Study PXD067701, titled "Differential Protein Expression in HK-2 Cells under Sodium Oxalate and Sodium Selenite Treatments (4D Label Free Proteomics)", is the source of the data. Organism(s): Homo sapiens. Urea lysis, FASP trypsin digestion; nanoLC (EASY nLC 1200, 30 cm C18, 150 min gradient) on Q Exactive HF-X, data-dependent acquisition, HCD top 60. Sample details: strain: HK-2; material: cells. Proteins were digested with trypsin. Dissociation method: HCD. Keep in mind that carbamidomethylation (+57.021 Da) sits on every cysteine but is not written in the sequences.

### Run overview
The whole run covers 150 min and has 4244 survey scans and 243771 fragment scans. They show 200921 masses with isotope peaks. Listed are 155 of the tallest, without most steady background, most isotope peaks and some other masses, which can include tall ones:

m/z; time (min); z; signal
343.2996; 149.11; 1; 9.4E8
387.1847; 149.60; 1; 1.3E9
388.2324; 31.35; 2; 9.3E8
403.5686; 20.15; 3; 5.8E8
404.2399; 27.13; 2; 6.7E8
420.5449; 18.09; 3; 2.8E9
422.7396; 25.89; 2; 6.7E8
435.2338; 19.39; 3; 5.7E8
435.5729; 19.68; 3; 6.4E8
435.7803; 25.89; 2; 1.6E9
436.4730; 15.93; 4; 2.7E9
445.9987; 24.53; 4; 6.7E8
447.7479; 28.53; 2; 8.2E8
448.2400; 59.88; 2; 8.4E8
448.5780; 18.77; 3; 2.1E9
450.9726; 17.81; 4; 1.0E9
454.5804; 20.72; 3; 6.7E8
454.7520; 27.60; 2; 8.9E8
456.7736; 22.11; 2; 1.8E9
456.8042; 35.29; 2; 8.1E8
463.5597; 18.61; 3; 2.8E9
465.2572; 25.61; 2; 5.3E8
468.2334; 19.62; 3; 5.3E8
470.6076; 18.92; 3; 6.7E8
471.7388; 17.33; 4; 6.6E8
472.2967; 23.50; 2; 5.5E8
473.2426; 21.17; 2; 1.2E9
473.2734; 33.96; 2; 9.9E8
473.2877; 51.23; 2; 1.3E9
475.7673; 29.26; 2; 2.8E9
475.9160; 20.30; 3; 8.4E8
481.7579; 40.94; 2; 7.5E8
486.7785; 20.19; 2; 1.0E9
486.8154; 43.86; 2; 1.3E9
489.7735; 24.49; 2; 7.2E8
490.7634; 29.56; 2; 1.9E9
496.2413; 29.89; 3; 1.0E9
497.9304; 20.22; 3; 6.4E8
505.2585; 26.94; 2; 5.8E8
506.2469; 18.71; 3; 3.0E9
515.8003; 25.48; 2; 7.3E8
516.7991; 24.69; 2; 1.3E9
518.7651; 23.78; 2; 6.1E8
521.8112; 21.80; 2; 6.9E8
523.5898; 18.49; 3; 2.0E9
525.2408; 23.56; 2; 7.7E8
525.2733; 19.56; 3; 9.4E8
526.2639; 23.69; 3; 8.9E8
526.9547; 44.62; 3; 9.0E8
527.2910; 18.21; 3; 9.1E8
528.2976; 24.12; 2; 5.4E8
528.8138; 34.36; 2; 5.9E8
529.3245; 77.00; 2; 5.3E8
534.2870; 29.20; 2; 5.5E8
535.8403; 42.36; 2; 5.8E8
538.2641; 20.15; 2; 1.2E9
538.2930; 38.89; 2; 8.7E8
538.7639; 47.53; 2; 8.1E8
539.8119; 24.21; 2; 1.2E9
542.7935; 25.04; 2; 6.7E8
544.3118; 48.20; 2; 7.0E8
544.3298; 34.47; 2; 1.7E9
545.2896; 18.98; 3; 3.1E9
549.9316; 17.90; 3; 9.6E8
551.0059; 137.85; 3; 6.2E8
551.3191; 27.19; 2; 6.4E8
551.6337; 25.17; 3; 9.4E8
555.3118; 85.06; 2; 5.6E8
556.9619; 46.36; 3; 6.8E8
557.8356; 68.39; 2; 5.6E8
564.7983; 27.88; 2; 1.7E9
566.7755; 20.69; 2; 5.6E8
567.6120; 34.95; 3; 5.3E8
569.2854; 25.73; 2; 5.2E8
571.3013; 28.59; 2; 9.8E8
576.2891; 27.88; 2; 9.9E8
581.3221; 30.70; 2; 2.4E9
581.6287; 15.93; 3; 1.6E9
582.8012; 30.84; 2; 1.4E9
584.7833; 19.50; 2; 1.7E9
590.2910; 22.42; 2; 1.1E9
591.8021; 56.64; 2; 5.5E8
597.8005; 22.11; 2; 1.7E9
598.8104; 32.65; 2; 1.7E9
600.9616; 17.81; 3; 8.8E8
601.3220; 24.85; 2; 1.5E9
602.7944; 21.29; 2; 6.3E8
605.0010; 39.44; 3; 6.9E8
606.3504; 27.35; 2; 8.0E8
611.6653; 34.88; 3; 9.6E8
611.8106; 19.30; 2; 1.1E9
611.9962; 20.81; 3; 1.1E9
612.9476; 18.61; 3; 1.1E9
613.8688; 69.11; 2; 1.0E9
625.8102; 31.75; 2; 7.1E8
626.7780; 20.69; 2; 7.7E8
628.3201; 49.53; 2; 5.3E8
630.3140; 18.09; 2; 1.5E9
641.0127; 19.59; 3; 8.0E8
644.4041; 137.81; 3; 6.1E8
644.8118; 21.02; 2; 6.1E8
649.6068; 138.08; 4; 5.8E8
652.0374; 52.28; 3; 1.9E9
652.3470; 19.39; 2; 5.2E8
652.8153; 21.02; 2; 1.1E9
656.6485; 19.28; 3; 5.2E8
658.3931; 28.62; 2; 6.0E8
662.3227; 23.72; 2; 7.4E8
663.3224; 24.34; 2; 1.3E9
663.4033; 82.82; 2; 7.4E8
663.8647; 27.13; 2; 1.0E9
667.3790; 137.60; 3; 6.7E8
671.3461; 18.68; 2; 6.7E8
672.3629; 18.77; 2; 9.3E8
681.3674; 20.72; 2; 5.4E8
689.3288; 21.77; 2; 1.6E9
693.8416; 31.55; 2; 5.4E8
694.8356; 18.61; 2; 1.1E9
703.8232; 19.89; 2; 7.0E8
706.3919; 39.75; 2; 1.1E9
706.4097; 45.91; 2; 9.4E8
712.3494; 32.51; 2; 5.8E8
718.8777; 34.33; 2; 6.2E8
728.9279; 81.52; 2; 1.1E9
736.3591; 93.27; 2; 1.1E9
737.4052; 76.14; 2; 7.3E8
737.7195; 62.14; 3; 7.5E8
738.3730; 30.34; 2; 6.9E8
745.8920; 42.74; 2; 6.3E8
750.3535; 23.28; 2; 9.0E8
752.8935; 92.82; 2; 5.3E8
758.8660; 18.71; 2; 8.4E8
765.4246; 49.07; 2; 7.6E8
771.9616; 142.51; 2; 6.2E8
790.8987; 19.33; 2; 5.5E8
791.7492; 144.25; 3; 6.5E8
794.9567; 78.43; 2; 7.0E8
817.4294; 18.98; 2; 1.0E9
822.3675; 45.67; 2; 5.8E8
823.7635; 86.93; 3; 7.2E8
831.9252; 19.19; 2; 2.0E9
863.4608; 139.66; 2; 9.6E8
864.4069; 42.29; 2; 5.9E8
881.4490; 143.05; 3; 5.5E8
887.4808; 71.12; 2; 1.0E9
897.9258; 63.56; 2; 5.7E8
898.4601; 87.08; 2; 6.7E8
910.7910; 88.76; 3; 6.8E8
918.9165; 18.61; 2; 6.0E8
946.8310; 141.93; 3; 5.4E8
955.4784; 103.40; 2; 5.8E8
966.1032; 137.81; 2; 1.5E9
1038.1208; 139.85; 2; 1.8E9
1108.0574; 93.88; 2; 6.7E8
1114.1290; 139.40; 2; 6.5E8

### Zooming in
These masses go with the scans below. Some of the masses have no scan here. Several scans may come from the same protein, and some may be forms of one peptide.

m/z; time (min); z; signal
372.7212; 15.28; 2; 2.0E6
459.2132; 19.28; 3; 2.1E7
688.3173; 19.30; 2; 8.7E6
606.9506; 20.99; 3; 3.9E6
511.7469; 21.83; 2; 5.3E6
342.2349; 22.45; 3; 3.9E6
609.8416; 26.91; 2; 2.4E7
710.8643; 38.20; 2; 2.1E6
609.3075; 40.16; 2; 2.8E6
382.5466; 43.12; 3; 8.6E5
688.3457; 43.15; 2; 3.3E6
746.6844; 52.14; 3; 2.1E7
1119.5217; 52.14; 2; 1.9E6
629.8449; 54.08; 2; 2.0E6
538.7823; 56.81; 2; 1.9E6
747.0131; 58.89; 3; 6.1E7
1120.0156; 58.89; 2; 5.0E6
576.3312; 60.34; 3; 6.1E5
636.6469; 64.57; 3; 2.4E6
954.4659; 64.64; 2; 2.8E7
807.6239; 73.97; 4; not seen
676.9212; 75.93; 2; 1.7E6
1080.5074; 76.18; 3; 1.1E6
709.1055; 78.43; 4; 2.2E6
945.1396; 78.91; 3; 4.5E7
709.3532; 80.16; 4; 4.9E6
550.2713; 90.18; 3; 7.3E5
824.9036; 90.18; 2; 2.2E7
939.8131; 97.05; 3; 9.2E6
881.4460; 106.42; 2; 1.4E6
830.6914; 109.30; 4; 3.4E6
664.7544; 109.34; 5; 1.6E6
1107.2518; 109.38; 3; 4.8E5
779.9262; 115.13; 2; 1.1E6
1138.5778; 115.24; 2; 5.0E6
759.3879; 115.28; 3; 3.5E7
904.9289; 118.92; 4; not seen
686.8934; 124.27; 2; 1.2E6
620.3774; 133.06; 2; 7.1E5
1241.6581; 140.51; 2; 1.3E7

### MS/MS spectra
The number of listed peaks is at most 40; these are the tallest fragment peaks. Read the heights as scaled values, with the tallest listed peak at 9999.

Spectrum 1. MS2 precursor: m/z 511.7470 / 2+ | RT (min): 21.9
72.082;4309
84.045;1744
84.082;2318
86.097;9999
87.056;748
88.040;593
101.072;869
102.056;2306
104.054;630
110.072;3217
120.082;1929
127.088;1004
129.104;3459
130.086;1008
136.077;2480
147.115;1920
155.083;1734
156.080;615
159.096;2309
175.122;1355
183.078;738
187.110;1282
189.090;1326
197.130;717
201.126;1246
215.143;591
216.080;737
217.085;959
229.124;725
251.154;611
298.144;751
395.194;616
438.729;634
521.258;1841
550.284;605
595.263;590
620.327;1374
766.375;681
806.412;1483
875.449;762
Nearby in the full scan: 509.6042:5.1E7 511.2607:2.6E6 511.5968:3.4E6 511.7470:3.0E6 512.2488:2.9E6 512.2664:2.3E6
Assignment: SEWVSCVR
Probability: 0.98
Interpreted peaks: 175.12 = y1+; 521.26 = y4+; 620.33 = y5+; 806.41 = y6+; 217.09 = b2+; 395.19 = y6-NH3++; 189.09 = a2+; 72.08 = immonium V; 84.05 = immonium E-H2O; 102.06 = immonium E; 159.10 = immonium W

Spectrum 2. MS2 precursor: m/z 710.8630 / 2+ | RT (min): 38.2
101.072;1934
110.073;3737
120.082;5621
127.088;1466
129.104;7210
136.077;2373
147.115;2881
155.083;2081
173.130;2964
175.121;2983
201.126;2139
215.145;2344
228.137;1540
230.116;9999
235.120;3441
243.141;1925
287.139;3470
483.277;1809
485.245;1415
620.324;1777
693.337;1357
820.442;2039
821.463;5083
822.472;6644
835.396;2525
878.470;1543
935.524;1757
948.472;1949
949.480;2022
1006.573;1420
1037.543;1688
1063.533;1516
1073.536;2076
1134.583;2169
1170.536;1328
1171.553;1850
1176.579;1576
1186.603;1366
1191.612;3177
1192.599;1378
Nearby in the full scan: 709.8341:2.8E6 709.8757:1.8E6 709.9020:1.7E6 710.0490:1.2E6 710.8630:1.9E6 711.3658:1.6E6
Assignment: HVGPGVLSMANAGPN
Probability: 0.65
Interpreted peaks: 230.12 = y2+; 287.14 = y3+; 878.47 = b9+; 949.48 = b10+; 1063.53 = b11+; 1134.58 = b12+; 1191.61 = b13+; 110.07 = immonium H

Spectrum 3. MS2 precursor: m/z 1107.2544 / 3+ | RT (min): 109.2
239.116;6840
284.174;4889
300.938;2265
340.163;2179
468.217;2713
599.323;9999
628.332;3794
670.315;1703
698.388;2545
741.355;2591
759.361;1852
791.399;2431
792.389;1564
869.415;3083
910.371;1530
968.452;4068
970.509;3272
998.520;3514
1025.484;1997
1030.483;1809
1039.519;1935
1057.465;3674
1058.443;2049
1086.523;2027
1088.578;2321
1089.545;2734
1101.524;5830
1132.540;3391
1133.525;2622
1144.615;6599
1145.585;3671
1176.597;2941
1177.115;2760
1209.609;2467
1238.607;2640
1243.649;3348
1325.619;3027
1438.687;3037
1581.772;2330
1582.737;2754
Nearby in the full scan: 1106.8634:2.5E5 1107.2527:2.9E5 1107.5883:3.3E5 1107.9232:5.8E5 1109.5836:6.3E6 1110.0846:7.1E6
Assignment: HTSTSNIQVGLAELTSVSNHVSSPFELSIHK
Probability: 0.90
Interpreted peaks: 284.17 = y2+; 1144.62 = y10+; 1243.65 = y11+; 1581.77 = y14+; 791.40 = y14++; 1176.60 = y22++; 239.12 = b2+; 741.36 = b7+; 869.42 = b8+; 1025.48 = b10+; 1209.61 = b12+; 1030.48 = b20-NH3++

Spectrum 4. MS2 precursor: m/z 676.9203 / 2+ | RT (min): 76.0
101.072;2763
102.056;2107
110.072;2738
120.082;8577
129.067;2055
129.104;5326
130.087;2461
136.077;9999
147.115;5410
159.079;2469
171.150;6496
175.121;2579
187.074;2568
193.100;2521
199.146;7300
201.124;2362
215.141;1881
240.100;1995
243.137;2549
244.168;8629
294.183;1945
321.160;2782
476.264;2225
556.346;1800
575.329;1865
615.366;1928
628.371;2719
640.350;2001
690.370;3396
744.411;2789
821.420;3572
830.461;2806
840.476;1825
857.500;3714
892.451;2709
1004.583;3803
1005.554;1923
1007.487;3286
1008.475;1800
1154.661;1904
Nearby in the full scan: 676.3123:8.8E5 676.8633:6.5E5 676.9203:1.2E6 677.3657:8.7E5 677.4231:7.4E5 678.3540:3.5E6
Assignment: VVLELK(+43.01)ADVVPK
Probability: 0.40
Interpreted peaks: 147.12 = y1+; 244.17 = y2+; 628.37 = y6+; 199.15 = b2+; 129.10 = y1-H2O+; 130.09 = y1-NH3+; 171.15 = a2+; 102.06 = immonium E

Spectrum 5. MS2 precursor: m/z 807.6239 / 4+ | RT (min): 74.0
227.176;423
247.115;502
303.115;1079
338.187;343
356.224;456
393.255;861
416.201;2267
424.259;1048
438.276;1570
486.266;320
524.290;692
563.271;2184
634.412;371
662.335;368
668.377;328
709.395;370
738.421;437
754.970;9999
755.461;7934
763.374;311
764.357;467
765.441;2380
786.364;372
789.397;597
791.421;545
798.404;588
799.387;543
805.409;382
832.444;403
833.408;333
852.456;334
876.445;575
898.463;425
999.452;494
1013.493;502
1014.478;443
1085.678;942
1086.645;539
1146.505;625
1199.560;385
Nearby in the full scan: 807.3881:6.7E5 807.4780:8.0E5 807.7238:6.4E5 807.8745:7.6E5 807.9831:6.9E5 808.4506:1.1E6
Assignment: VGDTITVAAWNHSASMEEEGEDCTLSVYR
Probability: 0.60
Interpreted peaks: 338.19 = y2+; 524.29 = y4+; 738.42 = y6+; 898.46 = y7+; 1013.49 = y8+; 1199.56 = y10+; 486.27 = b5+; 668.38 = b7-H2O+

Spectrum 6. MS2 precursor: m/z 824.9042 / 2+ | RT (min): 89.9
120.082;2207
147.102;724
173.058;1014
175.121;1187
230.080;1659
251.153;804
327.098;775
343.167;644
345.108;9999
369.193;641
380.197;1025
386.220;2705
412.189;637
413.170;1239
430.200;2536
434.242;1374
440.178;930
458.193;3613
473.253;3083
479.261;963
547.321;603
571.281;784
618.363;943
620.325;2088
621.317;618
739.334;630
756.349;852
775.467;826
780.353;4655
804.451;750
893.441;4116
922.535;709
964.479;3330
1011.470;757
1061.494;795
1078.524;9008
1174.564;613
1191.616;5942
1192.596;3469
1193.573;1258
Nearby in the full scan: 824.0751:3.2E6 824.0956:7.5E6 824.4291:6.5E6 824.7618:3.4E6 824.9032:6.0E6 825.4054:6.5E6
Assignment: DGGDIINALCFSPNR
Probability: 0.99
Interpreted peaks: 175.12 = y1+; 386.22 = y3+; 473.25 = y4+; 620.33 = y5+; 780.35 = y6+; 893.44 = y7+; 964.48 = y8+; 1078.52 = y9+; 1191.62 = y10+; 173.06 = b2+; 230.08 = b3+; 345.11 = b4+; 458.19 = b5+; 571.28 = b6+; 369.19 = y3-NH3+; 1061.49 = y9-NH3+; 327.10 = b4-H2O+; 440.18 = b5-H2O+; 739.33 = b8-NH3+; 1011.47 = b10-H2O+; 430.20 = a5+; 343.17 = internal-GGDI; 120.08 = immonium F

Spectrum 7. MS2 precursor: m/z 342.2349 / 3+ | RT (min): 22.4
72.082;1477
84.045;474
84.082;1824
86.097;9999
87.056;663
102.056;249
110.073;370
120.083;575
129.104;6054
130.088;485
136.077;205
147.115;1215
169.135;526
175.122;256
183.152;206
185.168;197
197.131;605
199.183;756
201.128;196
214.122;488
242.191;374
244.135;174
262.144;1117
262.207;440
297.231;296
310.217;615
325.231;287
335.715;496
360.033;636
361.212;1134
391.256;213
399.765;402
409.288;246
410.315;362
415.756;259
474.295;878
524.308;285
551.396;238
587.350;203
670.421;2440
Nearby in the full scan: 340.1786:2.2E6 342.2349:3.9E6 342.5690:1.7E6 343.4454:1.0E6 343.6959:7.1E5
Assignment: IIKPVIVDK
Probability: 0.99
Interpreted peaks: 147.12 = y1+; 262.14 = y2+; 361.21 = y3+; 474.30 = y4+; 670.42 = y6+; 335.72 = y6++; 399.77 = y7++; 551.40 = b5+; 129.10 = y1-H2O+; 130.09 = y1-NH3+; 244.14 = y2-H2O+; 391.26 = y7-NH3++; 169.14 = b3-H2O++; 199.18 = a2+; 197.13 = internal-PV; 242.19 = internal-IK; 310.22 = internal-PVI; 409.29 = internal-PVIV; 72.08 = immonium V; 84.08 = immonium K-NH3; 86.10 = immonium L/I

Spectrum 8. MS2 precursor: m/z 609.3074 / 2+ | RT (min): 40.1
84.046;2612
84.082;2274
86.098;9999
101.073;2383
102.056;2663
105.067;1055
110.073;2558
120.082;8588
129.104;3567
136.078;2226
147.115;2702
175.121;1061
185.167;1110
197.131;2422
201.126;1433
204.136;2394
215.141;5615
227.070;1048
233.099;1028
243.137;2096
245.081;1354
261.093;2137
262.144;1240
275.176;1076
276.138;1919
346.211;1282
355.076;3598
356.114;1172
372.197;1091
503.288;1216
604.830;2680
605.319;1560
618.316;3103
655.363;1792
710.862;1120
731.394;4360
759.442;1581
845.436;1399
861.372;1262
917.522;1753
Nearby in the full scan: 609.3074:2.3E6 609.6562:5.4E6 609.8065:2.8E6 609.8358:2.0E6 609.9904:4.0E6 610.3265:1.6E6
Assignment: EDELLDLQDK
Probability: 0.99
Interpreted peaks: 147.12 = y1+; 262.14 = y2+; 503.29 = y4+; 618.32 = y5+; 731.39 = y6+; 245.08 = b2+; 129.10 = y1-H2O+; 372.20 = y3-H2O+; 227.07 = b2-H2O+; 356.11 = b3-H2O+; 102.06 = a1+; 84.05 = immonium E-H2O; 84.08 = immonium K-NH3; 86.10 = immonium L/I; 101.07 = immonium Q

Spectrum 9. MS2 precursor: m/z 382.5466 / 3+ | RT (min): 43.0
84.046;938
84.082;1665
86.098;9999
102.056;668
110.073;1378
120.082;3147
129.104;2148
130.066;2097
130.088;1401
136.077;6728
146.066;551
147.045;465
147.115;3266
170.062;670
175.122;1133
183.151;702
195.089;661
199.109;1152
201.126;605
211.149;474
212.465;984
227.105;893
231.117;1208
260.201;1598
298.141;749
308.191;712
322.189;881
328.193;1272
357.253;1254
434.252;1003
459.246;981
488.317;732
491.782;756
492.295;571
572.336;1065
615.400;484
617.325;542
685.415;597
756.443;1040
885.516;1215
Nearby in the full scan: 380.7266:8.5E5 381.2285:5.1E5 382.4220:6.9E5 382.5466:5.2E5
Assignment: YPEALLHFR
Probability: 0.99
Interpreted peaks: 175.12 = y1+; 322.19 = y2+; 459.25 = y3+; 572.34 = y4+; 685.42 = y5+; 756.44 = y6+; 885.52 = y7+; 491.78 = y8++; 434.25 = y7-H2O++; 199.11 = internal-PE-CO; 227.11 = internal-PE; 298.14 = internal-PEA; 84.05 = immonium E-H2O; 86.10 = immonium L/I; 102.06 = immonium E; 110.07 = immonium H; 120.08 = immonium F; 136.08 = immonium Y

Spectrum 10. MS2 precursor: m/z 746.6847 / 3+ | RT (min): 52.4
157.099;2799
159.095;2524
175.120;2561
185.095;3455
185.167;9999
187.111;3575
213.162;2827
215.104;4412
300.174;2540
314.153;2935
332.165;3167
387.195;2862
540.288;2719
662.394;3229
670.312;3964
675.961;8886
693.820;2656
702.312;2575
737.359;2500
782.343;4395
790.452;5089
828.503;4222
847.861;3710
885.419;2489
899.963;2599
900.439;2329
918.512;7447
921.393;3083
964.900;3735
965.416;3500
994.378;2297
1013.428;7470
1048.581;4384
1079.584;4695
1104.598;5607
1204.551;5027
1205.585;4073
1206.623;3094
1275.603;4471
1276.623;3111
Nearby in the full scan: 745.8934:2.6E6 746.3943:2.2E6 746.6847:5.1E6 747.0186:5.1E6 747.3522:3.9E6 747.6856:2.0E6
Assignment: VIPSFMCQAGDFTNHNGTGGK
Probability: 0.90
Interpreted peaks: 885.42 = y9+; 1204.55 = y12+; 1275.60 = y13+; 702.31 = y14++; 782.34 = y15++; 847.86 = y16++; 921.39 = y17++; 964.90 = y18++; 1013.43 = y19++; 675.96 = y19+++; 213.16 = b2+; 187.11 = y2-NH3+; 693.82 = y14-NH3++; 185.17 = a2+; 314.15 = internal-PSF-H2O; 332.17 = internal-PSF

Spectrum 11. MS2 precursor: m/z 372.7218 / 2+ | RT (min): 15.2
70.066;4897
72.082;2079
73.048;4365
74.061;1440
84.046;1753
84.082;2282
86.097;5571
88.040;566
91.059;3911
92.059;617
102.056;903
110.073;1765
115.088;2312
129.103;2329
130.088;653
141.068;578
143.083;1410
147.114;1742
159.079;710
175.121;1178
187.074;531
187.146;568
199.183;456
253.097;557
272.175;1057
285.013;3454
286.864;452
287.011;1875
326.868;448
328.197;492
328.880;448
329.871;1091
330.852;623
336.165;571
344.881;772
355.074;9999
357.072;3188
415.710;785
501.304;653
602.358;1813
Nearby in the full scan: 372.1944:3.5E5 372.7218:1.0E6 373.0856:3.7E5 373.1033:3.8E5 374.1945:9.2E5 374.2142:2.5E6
Assignment: AATGPSIK
Probability: 0.45
Interpreted peaks: 147.11 = y1+; 501.30 = y5+; 602.36 = y6+; 143.08 = b2+; 129.10 = y1-H2O+; 130.09 = y1-NH3+; 328.20 = y7-H2O++; 115.09 = a2+; 70.07 = immonium P; 74.06 = immonium T; 84.08 = immonium K-NH3; 86.10 = immonium L/I

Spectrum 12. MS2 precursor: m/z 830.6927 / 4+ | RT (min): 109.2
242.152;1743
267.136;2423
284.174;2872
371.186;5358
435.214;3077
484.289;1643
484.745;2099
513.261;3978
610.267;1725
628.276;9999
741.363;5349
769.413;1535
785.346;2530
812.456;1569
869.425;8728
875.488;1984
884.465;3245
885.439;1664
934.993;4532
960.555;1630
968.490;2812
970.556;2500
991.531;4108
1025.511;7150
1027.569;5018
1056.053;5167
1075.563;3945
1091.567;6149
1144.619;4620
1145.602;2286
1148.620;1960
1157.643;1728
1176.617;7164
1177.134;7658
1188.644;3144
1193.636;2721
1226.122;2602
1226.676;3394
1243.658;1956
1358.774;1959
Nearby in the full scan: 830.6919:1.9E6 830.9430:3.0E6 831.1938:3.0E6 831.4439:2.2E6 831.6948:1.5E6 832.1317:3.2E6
Same neutral mass as scan 3, in a different charge state and at about the same time. Recurring here: that scan's b7+, b8+, y2+, y10+, y11+ and y22++.
Assignment: HTSTSNIQVGLAELTSVSNHVSSPFELSIHK
Probability: 0.90
Interpreted peaks: 284.17 = y2+; 484.29 = y4+; 970.56 = y8+; 1144.62 = y10+; 1243.66 = y11+; 884.47 = y16++; 934.99 = y17++; 991.53 = y18++; 1056.05 = y19++; 1091.57 = y20++; 1176.62 = y22++; 628.28 = b6+; 741.36 = b7+; 371.19 = b7++; 869.43 = b8+; 435.21 = b8++; 968.49 = b9+; 484.75 = b9++; 1025.51 = b10+; 513.26 = b10++; 1226.68 = y11-NH3+; 610.27 = b6-H2O+; 242.15 = internal-IQ

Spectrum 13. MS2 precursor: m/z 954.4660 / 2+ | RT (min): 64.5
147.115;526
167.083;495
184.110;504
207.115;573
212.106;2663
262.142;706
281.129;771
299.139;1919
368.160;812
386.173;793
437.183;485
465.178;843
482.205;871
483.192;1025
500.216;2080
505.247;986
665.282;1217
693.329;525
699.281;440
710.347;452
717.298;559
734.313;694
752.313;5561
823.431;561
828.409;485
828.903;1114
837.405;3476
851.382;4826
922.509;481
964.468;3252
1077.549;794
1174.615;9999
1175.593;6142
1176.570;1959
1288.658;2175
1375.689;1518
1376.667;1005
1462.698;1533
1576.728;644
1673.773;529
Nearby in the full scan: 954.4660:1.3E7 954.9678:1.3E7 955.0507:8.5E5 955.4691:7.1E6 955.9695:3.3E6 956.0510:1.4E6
Assignment: FSPNSSNPIIVSCGWDK
Probability: 0.99
Interpreted peaks: 147.12 = y1+; 262.14 = y2+; 505.25 = y4+; 665.28 = y5+; 752.31 = y6+; 851.38 = y7+; 964.47 = y8+; 1077.55 = y9+; 1174.62 = y10+; 1288.66 = y11+; 1375.69 = y12+; 1462.70 = y13+; 1576.73 = y14+; 1673.77 = y15+; 837.41 = y15++; 734.31 = b7+; 828.41 = y15-H2O++; 828.90 = y15-NH3++; 717.30 = b7-NH3+; 207.12 = a2+; 184.11 = internal-PN-CO; 212.11 = internal-PN; 281.13 = internal-SPN-H2O; 299.14 = internal-SPN; 386.17 = internal-SPNS; 500.22 = internal-PNSSN

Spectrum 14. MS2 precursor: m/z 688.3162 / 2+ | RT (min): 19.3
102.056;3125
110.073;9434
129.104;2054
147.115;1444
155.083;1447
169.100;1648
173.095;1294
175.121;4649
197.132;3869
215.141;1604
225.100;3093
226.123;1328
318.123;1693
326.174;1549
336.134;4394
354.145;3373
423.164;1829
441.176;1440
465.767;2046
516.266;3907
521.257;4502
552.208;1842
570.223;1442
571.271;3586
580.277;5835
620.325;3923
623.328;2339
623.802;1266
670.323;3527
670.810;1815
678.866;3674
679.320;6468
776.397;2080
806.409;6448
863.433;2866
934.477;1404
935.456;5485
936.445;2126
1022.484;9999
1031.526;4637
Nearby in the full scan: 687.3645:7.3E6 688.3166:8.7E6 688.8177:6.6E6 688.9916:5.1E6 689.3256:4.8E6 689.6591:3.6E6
Against scan 1, this peptide measures about 353.14 Da heavier. Shared peaks include that scan's y1+, y4+, y5+ and y6+. Shifted by that mass: that scan's b2+ to 570.22 (b5+ here).
Assignment: ESHSEWVSCVR
Probability: 0.99
Interpreted peaks: 175.12 = y1+; 521.26 = y4+; 620.33 = y5+; 806.41 = y6+; 935.46 = y7+; 1022.48 = y8+; 580.28 = y9++; 354.15 = b3+; 441.18 = b4+; 570.22 = b5+; 571.27 = y9-H2O++; 336.13 = b3-H2O+; 423.16 = b4-H2O+; 552.21 = b5-H2O+; 102.06 = a1+; 225.10 = internal-SH; 110.07 = immonium H

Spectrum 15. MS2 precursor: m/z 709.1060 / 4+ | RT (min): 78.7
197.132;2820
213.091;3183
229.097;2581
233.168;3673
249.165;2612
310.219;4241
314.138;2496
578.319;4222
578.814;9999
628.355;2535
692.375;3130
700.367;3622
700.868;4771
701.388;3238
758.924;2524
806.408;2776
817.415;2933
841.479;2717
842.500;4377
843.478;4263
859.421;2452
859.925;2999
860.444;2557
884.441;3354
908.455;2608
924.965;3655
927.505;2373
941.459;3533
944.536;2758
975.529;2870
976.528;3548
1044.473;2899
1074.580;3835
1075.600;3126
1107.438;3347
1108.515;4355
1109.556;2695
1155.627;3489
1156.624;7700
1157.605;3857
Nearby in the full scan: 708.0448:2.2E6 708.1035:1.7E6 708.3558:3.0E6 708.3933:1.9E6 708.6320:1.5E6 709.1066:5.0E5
Assignment: GSGDPSSSSSSGNPLVYLDVDANGKPLGR
Probability: 0.60
Interpreted peaks: 927.51 = y9+; 758.92 = y14++; 1107.44 = b13+; 700.37 = y13-H2O++; 700.87 = y13-NH3++

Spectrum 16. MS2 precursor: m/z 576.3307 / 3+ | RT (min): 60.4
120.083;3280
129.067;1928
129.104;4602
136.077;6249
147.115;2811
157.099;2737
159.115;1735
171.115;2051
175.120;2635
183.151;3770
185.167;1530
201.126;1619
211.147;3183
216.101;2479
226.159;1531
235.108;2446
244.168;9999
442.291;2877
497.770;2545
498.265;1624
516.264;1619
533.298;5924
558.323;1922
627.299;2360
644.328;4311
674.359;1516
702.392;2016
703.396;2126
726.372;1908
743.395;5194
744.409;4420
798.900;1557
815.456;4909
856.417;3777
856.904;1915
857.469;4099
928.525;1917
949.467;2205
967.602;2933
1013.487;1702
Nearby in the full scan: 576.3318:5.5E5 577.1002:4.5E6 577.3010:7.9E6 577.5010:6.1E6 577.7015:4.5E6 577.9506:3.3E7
Assignment: not identified

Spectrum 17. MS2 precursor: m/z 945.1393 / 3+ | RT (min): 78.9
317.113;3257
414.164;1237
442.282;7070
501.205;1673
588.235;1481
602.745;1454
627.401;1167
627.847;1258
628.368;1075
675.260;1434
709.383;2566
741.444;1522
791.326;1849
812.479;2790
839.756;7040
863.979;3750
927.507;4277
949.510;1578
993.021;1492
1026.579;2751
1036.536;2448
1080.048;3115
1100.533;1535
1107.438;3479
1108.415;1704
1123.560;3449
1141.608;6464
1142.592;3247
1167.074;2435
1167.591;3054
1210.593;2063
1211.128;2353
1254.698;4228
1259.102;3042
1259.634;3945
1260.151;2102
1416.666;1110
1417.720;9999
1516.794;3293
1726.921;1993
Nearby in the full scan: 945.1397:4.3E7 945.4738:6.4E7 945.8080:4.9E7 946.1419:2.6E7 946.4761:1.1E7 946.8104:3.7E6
Assignment: GSGDPSSSSSSGNPLVYLDVDANGKPLGR
Probability: 0.99
Interpreted peaks: 442.28 = y4+; 627.40 = y6+; 741.44 = y7+; 812.48 = y8+; 927.51 = y9+; 1026.58 = y10+; 1141.61 = y11+; 1254.70 = y12+; 627.85 = y12++; 1417.72 = y13+; 709.38 = y13++; 1516.79 = y14+; 1726.92 = y16+; 863.98 = y16++; 949.51 = y18++; 993.02 = y19++; 1036.54 = y20++; 1080.05 = y21++; 1123.56 = y22++; 1167.07 = y23++; 1210.59 = y24++; 317.11 = b4+; 414.16 = b5+; 501.21 = b6+; 588.24 = b7+; 675.26 = b8+; 1107.44 = b13+

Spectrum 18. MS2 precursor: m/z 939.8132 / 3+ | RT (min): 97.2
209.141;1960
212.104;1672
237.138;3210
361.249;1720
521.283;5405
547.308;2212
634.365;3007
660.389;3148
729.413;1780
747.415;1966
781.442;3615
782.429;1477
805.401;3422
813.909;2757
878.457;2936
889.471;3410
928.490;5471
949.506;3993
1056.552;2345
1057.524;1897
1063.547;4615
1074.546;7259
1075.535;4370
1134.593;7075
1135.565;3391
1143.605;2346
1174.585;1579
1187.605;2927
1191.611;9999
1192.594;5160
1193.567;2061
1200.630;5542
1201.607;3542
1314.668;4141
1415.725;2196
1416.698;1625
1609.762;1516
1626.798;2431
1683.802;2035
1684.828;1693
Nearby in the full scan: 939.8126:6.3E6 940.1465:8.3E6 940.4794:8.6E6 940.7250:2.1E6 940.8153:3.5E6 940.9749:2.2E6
Assignment: HVGPGVLSMANAGPNTNGSQFFICTIK
Probability: 0.99
Interpreted peaks: 361.25 = y3+; 521.28 = y4+; 634.37 = y5+; 781.44 = y6+; 928.49 = y7+; 1056.55 = y8+; 1143.61 = y9+; 1200.63 = y10+; 1314.67 = y11+; 1415.73 = y12+; 1626.80 = y14+; 813.91 = y14++; 1683.80 = y15+; 237.14 = b2+; 547.31 = b6+; 660.39 = b7+; 747.42 = b8+; 878.46 = b9+; 949.51 = b10+; 1063.55 = b11+; 1134.59 = b12+; 1191.61 = b13+; 1609.76 = y14-NH3+; 805.40 = y14-NH3++; 729.41 = b8-H2O+; 1174.59 = b13-NH3+; 209.14 = a2+; 212.10 = internal-PN

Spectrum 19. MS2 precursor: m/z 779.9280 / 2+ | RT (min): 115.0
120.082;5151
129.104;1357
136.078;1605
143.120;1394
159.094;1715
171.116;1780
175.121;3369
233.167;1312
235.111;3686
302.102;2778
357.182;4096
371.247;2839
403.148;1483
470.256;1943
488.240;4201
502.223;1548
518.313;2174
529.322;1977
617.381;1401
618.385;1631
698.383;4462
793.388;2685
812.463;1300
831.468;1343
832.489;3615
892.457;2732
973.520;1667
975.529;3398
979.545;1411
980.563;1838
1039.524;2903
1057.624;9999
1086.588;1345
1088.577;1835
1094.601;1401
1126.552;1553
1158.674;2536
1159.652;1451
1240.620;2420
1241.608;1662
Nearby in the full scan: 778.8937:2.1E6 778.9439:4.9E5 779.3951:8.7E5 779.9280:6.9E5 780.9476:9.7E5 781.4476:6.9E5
Assignment: GEDVTPQNFLAVLR
Probability: 0.75
Interpreted peaks: 175.12 = y1+; 1057.62 = y9+; 529.32 = y9++; 1158.67 = y10+; 302.10 = b3+; 502.22 = b5+; 120.08 = immonium F

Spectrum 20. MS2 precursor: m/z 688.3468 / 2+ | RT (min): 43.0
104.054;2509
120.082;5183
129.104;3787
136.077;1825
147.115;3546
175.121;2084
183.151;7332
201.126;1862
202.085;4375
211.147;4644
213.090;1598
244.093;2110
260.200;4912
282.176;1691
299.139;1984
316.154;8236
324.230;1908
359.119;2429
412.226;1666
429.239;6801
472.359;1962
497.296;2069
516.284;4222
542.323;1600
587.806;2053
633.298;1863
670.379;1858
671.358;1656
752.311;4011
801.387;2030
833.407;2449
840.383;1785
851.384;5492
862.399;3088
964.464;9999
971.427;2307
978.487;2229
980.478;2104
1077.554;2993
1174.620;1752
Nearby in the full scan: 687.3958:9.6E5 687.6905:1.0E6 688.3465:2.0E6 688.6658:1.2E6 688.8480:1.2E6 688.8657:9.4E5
Relative to scan 13, the neutral mass is about 532.24 Da lighter. Shared peaks include that scan's y1+, y6+, y7+, y8+, y9+ and y10+.
Assignment: SNPIIVSCGWDK
Probability: 0.99
Interpreted peaks: 147.12 = y1+; 752.31 = y6+; 851.38 = y7+; 964.46 = y8+; 1077.55 = y9+; 1174.62 = y10+; 587.81 = y10++; 202.09 = b2+; 299.14 = b3+; 412.23 = b4+; 129.10 = y1-H2O+; 324.23 = internal-PII

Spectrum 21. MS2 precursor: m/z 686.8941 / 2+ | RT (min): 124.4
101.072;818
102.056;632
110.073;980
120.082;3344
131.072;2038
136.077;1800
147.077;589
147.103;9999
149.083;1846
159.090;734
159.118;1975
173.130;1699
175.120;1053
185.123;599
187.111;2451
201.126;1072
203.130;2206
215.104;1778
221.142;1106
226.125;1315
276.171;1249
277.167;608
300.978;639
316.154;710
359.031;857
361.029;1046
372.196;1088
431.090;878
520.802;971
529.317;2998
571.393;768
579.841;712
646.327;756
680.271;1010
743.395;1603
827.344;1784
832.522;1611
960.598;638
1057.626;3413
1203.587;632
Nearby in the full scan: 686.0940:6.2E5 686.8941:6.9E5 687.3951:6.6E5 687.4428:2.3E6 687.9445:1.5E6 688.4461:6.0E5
Assignment: DVTPQNFLAVLR
Probability: 0.70
Interpreted peaks: 175.12 = y1+; 571.39 = y5+; 1057.63 = y9+; 529.32 = y9++; 579.84 = y10++; 215.10 = b2+; 316.15 = b3+; 520.80 = y9-NH3++; 187.11 = a2+; 101.07 = immonium Q; 120.08 = immonium F

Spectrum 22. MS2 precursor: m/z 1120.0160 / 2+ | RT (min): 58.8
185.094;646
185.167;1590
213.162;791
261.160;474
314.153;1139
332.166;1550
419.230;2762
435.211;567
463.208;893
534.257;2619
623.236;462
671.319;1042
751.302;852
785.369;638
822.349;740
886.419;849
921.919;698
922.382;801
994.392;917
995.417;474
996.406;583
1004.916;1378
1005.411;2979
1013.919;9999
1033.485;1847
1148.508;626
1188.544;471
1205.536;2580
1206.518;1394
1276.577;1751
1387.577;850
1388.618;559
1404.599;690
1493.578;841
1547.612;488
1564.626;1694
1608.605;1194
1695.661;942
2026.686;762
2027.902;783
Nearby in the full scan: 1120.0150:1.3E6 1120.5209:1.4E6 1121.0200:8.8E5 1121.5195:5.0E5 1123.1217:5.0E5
Compared with scan 10, the neutral mass is about 0.99 Da heavier. The peaks in common include scan 10's b2+. Shifted by that mass, divided by the ion's charge: that scan's y9+ to 886.42, y12+ to 1205.54, y13+ to 1276.58, y19++ to 1013.92.
Assignment: VIPSFMCQAGDFTNHN(+0.98)GTGGK
Probability: 0.99
Interpreted peaks: 261.16 = y3+; 419.23 = y5+; 534.26 = y6+; 671.32 = y7+; 785.37 = y8+; 886.42 = y9+; 1033.49 = y10+; 1148.51 = y11+; 1205.54 = y12+; 1276.58 = y13+; 1013.92 = y19++; 213.16 = b2+; 1206.52 = b11+; 1387.58 = y14-NH3+; 1547.61 = y15-NH3+; 1004.92 = y19-H2O++; 1005.41 = y19-NH3++; 1188.54 = b11-H2O+; 185.17 = a2+; 185.09 = internal-PS; 314.15 = internal-PSF-H2O; 332.17 = internal-PSF; 463.21 = internal-PSFM; 623.24 = internal-PSFMC; 751.30 = internal-PSFMCQ

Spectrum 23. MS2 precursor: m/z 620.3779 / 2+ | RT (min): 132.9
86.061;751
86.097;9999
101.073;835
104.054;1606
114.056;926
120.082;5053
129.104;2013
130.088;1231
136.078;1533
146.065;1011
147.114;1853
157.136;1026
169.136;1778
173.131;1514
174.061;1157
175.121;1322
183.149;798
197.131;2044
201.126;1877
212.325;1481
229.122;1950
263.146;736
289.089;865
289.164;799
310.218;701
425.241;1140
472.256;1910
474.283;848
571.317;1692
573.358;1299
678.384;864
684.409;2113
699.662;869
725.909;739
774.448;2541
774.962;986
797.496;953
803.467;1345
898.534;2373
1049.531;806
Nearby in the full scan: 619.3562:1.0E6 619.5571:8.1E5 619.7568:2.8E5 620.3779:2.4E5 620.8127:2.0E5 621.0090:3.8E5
Assignment: DLITLLVPEAR
Probability: 0.99
Interpreted peaks: 175.12 = y1+; 472.26 = y4+; 571.32 = y5+; 684.41 = y6+; 797.50 = y7+; 898.53 = y8+; 229.12 = b2+; 425.24 = b4-H2O+; 201.13 = a2+; 310.22 = internal-LVP; 86.10 = immonium L/I

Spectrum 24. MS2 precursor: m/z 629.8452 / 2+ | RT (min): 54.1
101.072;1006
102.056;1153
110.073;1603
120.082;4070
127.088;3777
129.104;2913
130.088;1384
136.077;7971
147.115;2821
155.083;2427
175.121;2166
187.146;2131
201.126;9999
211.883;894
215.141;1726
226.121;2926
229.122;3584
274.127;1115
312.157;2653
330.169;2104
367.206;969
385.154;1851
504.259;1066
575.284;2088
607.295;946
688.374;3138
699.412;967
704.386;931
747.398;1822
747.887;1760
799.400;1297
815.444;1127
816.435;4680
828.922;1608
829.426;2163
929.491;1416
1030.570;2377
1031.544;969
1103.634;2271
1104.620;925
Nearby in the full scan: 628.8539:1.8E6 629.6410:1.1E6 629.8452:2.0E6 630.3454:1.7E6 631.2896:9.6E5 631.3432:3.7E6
Assignment: DITLQLAEAER
Probability: 0.99
Interpreted peaks: 175.12 = y1+; 575.28 = y5+; 688.37 = y6+; 816.44 = y7+; 1030.57 = y9+; 229.12 = b2+; 330.17 = b3+; 799.40 = y7-NH3+; 312.16 = b3-H2O+; 201.13 = a2+; 101.07 = immonium Q; 102.06 = immonium E

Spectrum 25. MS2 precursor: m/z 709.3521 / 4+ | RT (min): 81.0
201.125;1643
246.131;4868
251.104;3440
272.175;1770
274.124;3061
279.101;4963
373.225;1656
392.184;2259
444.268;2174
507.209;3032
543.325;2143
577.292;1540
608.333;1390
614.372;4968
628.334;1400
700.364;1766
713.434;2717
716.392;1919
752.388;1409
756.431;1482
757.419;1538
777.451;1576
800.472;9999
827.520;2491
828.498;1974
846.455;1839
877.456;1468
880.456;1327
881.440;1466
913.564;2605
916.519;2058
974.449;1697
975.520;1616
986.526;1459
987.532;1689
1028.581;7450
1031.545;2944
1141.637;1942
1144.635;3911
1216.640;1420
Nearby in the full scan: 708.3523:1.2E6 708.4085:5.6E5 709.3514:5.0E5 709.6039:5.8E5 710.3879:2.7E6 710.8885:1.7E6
Assignment: unassigned

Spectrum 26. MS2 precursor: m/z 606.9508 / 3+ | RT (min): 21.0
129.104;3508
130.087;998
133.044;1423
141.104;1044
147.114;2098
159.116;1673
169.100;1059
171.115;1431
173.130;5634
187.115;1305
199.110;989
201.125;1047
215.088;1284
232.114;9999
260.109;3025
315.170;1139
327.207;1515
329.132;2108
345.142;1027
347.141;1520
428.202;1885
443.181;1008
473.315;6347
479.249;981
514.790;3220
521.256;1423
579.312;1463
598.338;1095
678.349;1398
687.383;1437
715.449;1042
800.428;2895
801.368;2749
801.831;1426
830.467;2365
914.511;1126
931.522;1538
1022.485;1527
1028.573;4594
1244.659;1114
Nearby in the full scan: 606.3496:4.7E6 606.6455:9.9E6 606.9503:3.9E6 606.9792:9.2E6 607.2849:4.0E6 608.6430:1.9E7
Assignment: TVQDESHSEWVSCVR
Probability: 0.50
Interpreted peaks: 521.26 = y4+; 1022.49 = y8+; 201.13 = b2+; 173.13 = a2+; 133.04 = immonium C(cam)

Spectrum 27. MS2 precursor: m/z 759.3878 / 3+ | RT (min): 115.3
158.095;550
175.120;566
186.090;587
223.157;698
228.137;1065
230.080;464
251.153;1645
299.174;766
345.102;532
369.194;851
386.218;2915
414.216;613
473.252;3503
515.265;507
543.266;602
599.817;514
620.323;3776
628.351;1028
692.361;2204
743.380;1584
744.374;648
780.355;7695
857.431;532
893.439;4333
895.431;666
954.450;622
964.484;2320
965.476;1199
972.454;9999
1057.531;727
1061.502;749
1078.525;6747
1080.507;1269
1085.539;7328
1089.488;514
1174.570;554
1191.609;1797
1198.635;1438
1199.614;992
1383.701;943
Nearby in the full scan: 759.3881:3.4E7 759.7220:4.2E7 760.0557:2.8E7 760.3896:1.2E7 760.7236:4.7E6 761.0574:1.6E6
Against scan 6, the neutral mass is about 627.35 Da heavier. The peaks in common include that scan's y3+, y4+, y5+, y6+, y7+, y8+, y9+ and y10+. Shifted by that mass: that scan's b3+ to 857.43 (b8+ here), b4+ to 972.45 (b9+ here), b5+ to 1085.54 (b10+ here), b6+ to 1198.64 (b11+ here).
Assignment: HLYTLDGGDIINALCFSPNR
Probability: 0.99
Interpreted peaks: 175.12 = y1+; 386.22 = y3+; 473.25 = y4+; 620.32 = y5+; 780.36 = y6+; 893.44 = y7+; 964.48 = y8+; 1078.53 = y9+; 1191.61 = y10+; 251.15 = b2+; 414.22 = b3+; 515.27 = b4+; 628.35 = b5+; 743.38 = b6+; 857.43 = b8+; 972.45 = b9+; 1085.54 = b10+; 543.27 = b10++; 1198.64 = b11+; 599.82 = b11++; 1383.70 = b13+; 692.36 = b13++; 158.10 = y1-NH3+; 369.19 = y3-NH3+; 1061.50 = y9-NH3+; 1174.57 = y10-NH3+; 954.45 = b9-H2O+; 223.16 = a2+; 186.09 = internal-NA; 228.14 = internal-IN; 230.08 = internal-DGG; 299.17 = internal-INA

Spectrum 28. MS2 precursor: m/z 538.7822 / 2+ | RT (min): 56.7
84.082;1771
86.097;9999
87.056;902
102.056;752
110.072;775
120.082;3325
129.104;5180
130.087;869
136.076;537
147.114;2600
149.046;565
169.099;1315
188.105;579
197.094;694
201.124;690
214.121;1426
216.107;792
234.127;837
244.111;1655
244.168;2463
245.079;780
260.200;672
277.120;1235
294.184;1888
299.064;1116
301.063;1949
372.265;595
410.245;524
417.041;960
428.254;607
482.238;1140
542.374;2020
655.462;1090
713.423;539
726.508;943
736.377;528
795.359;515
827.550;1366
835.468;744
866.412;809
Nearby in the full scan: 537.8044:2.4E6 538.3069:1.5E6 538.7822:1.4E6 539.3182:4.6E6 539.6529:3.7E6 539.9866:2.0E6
Assignment: LPAWFDEAK
Probability: 0.75
Interpreted peaks: 147.11 = y1+; 795.36 = y6+; 866.41 = y7+; 482.24 = y8++; 129.10 = y1-H2O+; 130.09 = y1-NH3+; 201.12 = y2-NH3+; 84.08 = immonium K-NH3; 86.10 = immonium L/I; 102.06 = immonium E; 120.08 = immonium F

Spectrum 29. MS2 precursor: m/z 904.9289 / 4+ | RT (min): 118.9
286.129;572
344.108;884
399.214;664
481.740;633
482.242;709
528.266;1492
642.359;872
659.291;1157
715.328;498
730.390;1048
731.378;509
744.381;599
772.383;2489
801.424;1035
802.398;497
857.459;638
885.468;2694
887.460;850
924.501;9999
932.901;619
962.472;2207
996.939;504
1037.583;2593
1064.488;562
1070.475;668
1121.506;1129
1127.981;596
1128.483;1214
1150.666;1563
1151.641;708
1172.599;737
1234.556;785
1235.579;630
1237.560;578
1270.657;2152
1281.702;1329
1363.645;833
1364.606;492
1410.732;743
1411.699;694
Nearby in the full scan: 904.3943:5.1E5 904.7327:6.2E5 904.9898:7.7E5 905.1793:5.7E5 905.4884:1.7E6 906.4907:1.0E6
Assignment: MVFYIEACESGSMMNHLPDNINVYATTAANPR
Probability: 0.60
Interpreted peaks: 730.39 = y7+; 801.42 = y8+; 1237.56 = y23++

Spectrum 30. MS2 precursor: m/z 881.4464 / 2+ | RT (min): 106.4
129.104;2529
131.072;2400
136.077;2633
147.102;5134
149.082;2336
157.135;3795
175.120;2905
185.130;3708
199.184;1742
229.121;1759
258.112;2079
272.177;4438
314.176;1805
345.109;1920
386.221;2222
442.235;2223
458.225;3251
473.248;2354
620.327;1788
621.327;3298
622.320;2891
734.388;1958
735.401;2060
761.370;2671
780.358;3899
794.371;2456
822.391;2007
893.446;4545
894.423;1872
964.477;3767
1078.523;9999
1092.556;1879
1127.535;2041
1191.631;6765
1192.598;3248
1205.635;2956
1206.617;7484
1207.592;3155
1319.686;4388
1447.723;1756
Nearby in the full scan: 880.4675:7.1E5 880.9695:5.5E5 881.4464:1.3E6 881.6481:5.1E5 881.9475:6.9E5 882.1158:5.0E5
Relative to scan 6, this peptide measures about 113.08 Da heavier. Recurring here: scan 6's y3+, y4+, y5+, y6+, y7+, y8+, y9+ and y10+.
Assignment: LDGGDIINALCFSPNR
Probability: 0.99
Interpreted peaks: 175.12 = y1+; 386.22 = y3+; 473.25 = y4+; 620.33 = y5+; 780.36 = y6+; 893.45 = y7+; 964.48 = y8+; 1078.52 = y9+; 1191.63 = y10+; 229.12 = b2+; 345.11 = internal-DGGD

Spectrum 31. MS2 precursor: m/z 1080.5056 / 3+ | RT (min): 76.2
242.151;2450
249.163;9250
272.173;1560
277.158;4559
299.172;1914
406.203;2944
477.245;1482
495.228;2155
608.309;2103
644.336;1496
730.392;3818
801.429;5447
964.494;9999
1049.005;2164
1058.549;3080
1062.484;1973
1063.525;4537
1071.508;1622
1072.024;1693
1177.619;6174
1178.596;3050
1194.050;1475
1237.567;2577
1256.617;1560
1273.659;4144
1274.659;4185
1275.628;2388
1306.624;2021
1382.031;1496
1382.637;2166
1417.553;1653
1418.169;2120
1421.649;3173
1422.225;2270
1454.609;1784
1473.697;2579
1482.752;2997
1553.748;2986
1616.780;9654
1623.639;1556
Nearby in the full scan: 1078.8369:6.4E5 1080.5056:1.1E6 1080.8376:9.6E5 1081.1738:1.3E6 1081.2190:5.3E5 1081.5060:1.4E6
Assignment: YIEACESGSMMNHLPDNINVYATTAANPR
Probability: 0.90
Interpreted peaks: 272.17 = y2+; 730.39 = y7+; 801.43 = y8+; 964.49 = y9+; 1177.62 = y11+; 1616.78 = y15+; 1194.05 = y22++; 1237.57 = y23++; 277.16 = b2+; 406.20 = b3+; 477.25 = b4+; 1623.64 = b14+; 1273.66 = y12-NH3+; 249.16 = a2+; 1274.66 = y12-NH3+ isotope

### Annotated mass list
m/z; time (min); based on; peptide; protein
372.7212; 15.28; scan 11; AATGPSIK (only a guess); RACK1, if the peptide is right
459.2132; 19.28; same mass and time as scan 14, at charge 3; ESHSEWVSCVR; RACK1
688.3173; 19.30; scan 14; ESHSEWVSCVR; RACK1
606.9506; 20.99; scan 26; TVQDESHSEWVSCVR (only a guess); RACK1, if the peptide is right
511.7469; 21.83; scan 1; SEWVSCVR; RACK1
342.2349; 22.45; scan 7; IIKPVIVDK; LUZP1
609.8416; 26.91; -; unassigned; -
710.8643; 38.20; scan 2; HVGPGVLSMANAGPN (uncertain); PPIF, if the peptide is right
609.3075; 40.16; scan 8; EDELLDLQDK; LUZP1
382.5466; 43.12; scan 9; YPEALLHFR; LGMN
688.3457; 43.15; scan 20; SNPIIVSCGWDK; RACK1
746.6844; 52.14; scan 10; VIPSFMCQAGDFTNHNGTGGK; PPIF
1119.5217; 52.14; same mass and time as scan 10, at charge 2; VIPSFMCQAGDFTNHNGTGGK; PPIF
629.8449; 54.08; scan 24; DITLQLAEAER; LUZP1
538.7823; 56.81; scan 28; LPAWFDEAK (uncertain); FUCA1, if the peptide is right
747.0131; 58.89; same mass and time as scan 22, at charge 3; VIPSFMCQAGDFTNHN(+0.98)GTGGK; PPIF
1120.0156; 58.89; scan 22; VIPSFMCQAGDFTNHN(+0.98)GTGGK; PPIF
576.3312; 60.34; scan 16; unassigned; -
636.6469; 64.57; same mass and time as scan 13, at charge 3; FSPNSSNPIIVSCGWDK; RACK1
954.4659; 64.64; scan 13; FSPNSSNPIIVSCGWDK; RACK1
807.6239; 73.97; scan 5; VGDTITVAAWNHSASMEEEGEDCTLSVYR (uncertain); LUZP1, if the peptide is right
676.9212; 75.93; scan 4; VVLELK(+43.01)ADVVPK (only a guess); PPIF, if the peptide is right
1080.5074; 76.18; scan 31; YIEACESGSMMNHLPDNINVYATTAANPR; LGMN
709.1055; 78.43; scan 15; GSGDPSSSSSSGNPLVYLDVDANGKPLGR (uncertain); PPIF, if the peptide is right
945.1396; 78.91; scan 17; GSGDPSSSSSSGNPLVYLDVDANGKPLGR; PPIF
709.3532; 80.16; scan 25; unassigned; -
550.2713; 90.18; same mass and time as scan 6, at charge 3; DGGDIINALCFSPNR; RACK1
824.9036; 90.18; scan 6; DGGDIINALCFSPNR; RACK1
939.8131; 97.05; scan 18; HVGPGVLSMANAGPNTNGSQFFICTIK; PPIF
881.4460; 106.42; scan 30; LDGGDIINALCFSPNR; RACK1
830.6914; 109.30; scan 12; HTSTSNIQVGLAELTSVSNHVSSPFELSIHK; LUZP1
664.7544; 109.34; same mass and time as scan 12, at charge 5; HTSTSNIQVGLAELTSVSNHVSSPFELSIHK; LUZP1
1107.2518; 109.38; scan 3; HTSTSNIQVGLAELTSVSNHVSSPFELSIHK; LUZP1
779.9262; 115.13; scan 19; GEDVTPQNFLAVLR (uncertain); LGMN, if the peptide is right
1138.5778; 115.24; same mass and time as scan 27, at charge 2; HLYTLDGGDIINALCFSPNR; RACK1
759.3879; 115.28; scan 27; HLYTLDGGDIINALCFSPNR; RACK1
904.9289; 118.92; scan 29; MVFYIEACESGSMMNHLPDNINVYATTAANPR (uncertain); LGMN, if the peptide is right
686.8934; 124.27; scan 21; DVTPQNFLAVLR (uncertain); LGMN, if the peptide is right
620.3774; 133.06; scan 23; DLITLLVPEAR; BAIAP2
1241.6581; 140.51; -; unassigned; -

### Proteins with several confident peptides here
- Scans 1, 6, 13, 14, 20, 27 and 30: 7 peptides of Small ribosomal subunit protein RACK1 (RACK1, P63244). These scans cover residues 145-172 and 226-245 of its 317 residues. Scans 11 and 26 may belong here too.
- Scans 3, 7, 8, 12 and 24: 4 peptides of Leucine zipper protein 1 (LUZP1, Q86V48). These scans cover residues 41-50, 755-763, 818-848 and 850-860 of its 1076 residues. Scan 5 may belong here too.
- Scans 9 and 31: 2 peptides of Legumain (LGMN, Q99538). These scans cover residues 185-213 and 379-387 of its 433 residues. Scans 19, 21 and 29 may belong here too.
- Scans 10, 17, 18 and 22: 3 peptides of Peptidyl-prolyl cis-trans isomerase F, mitochondrial (PPIF, P30405). These scans cover residues 33-61, 98-118 and 134-160 of its 207 residues. Scans 2, 4 and 15 may belong here too.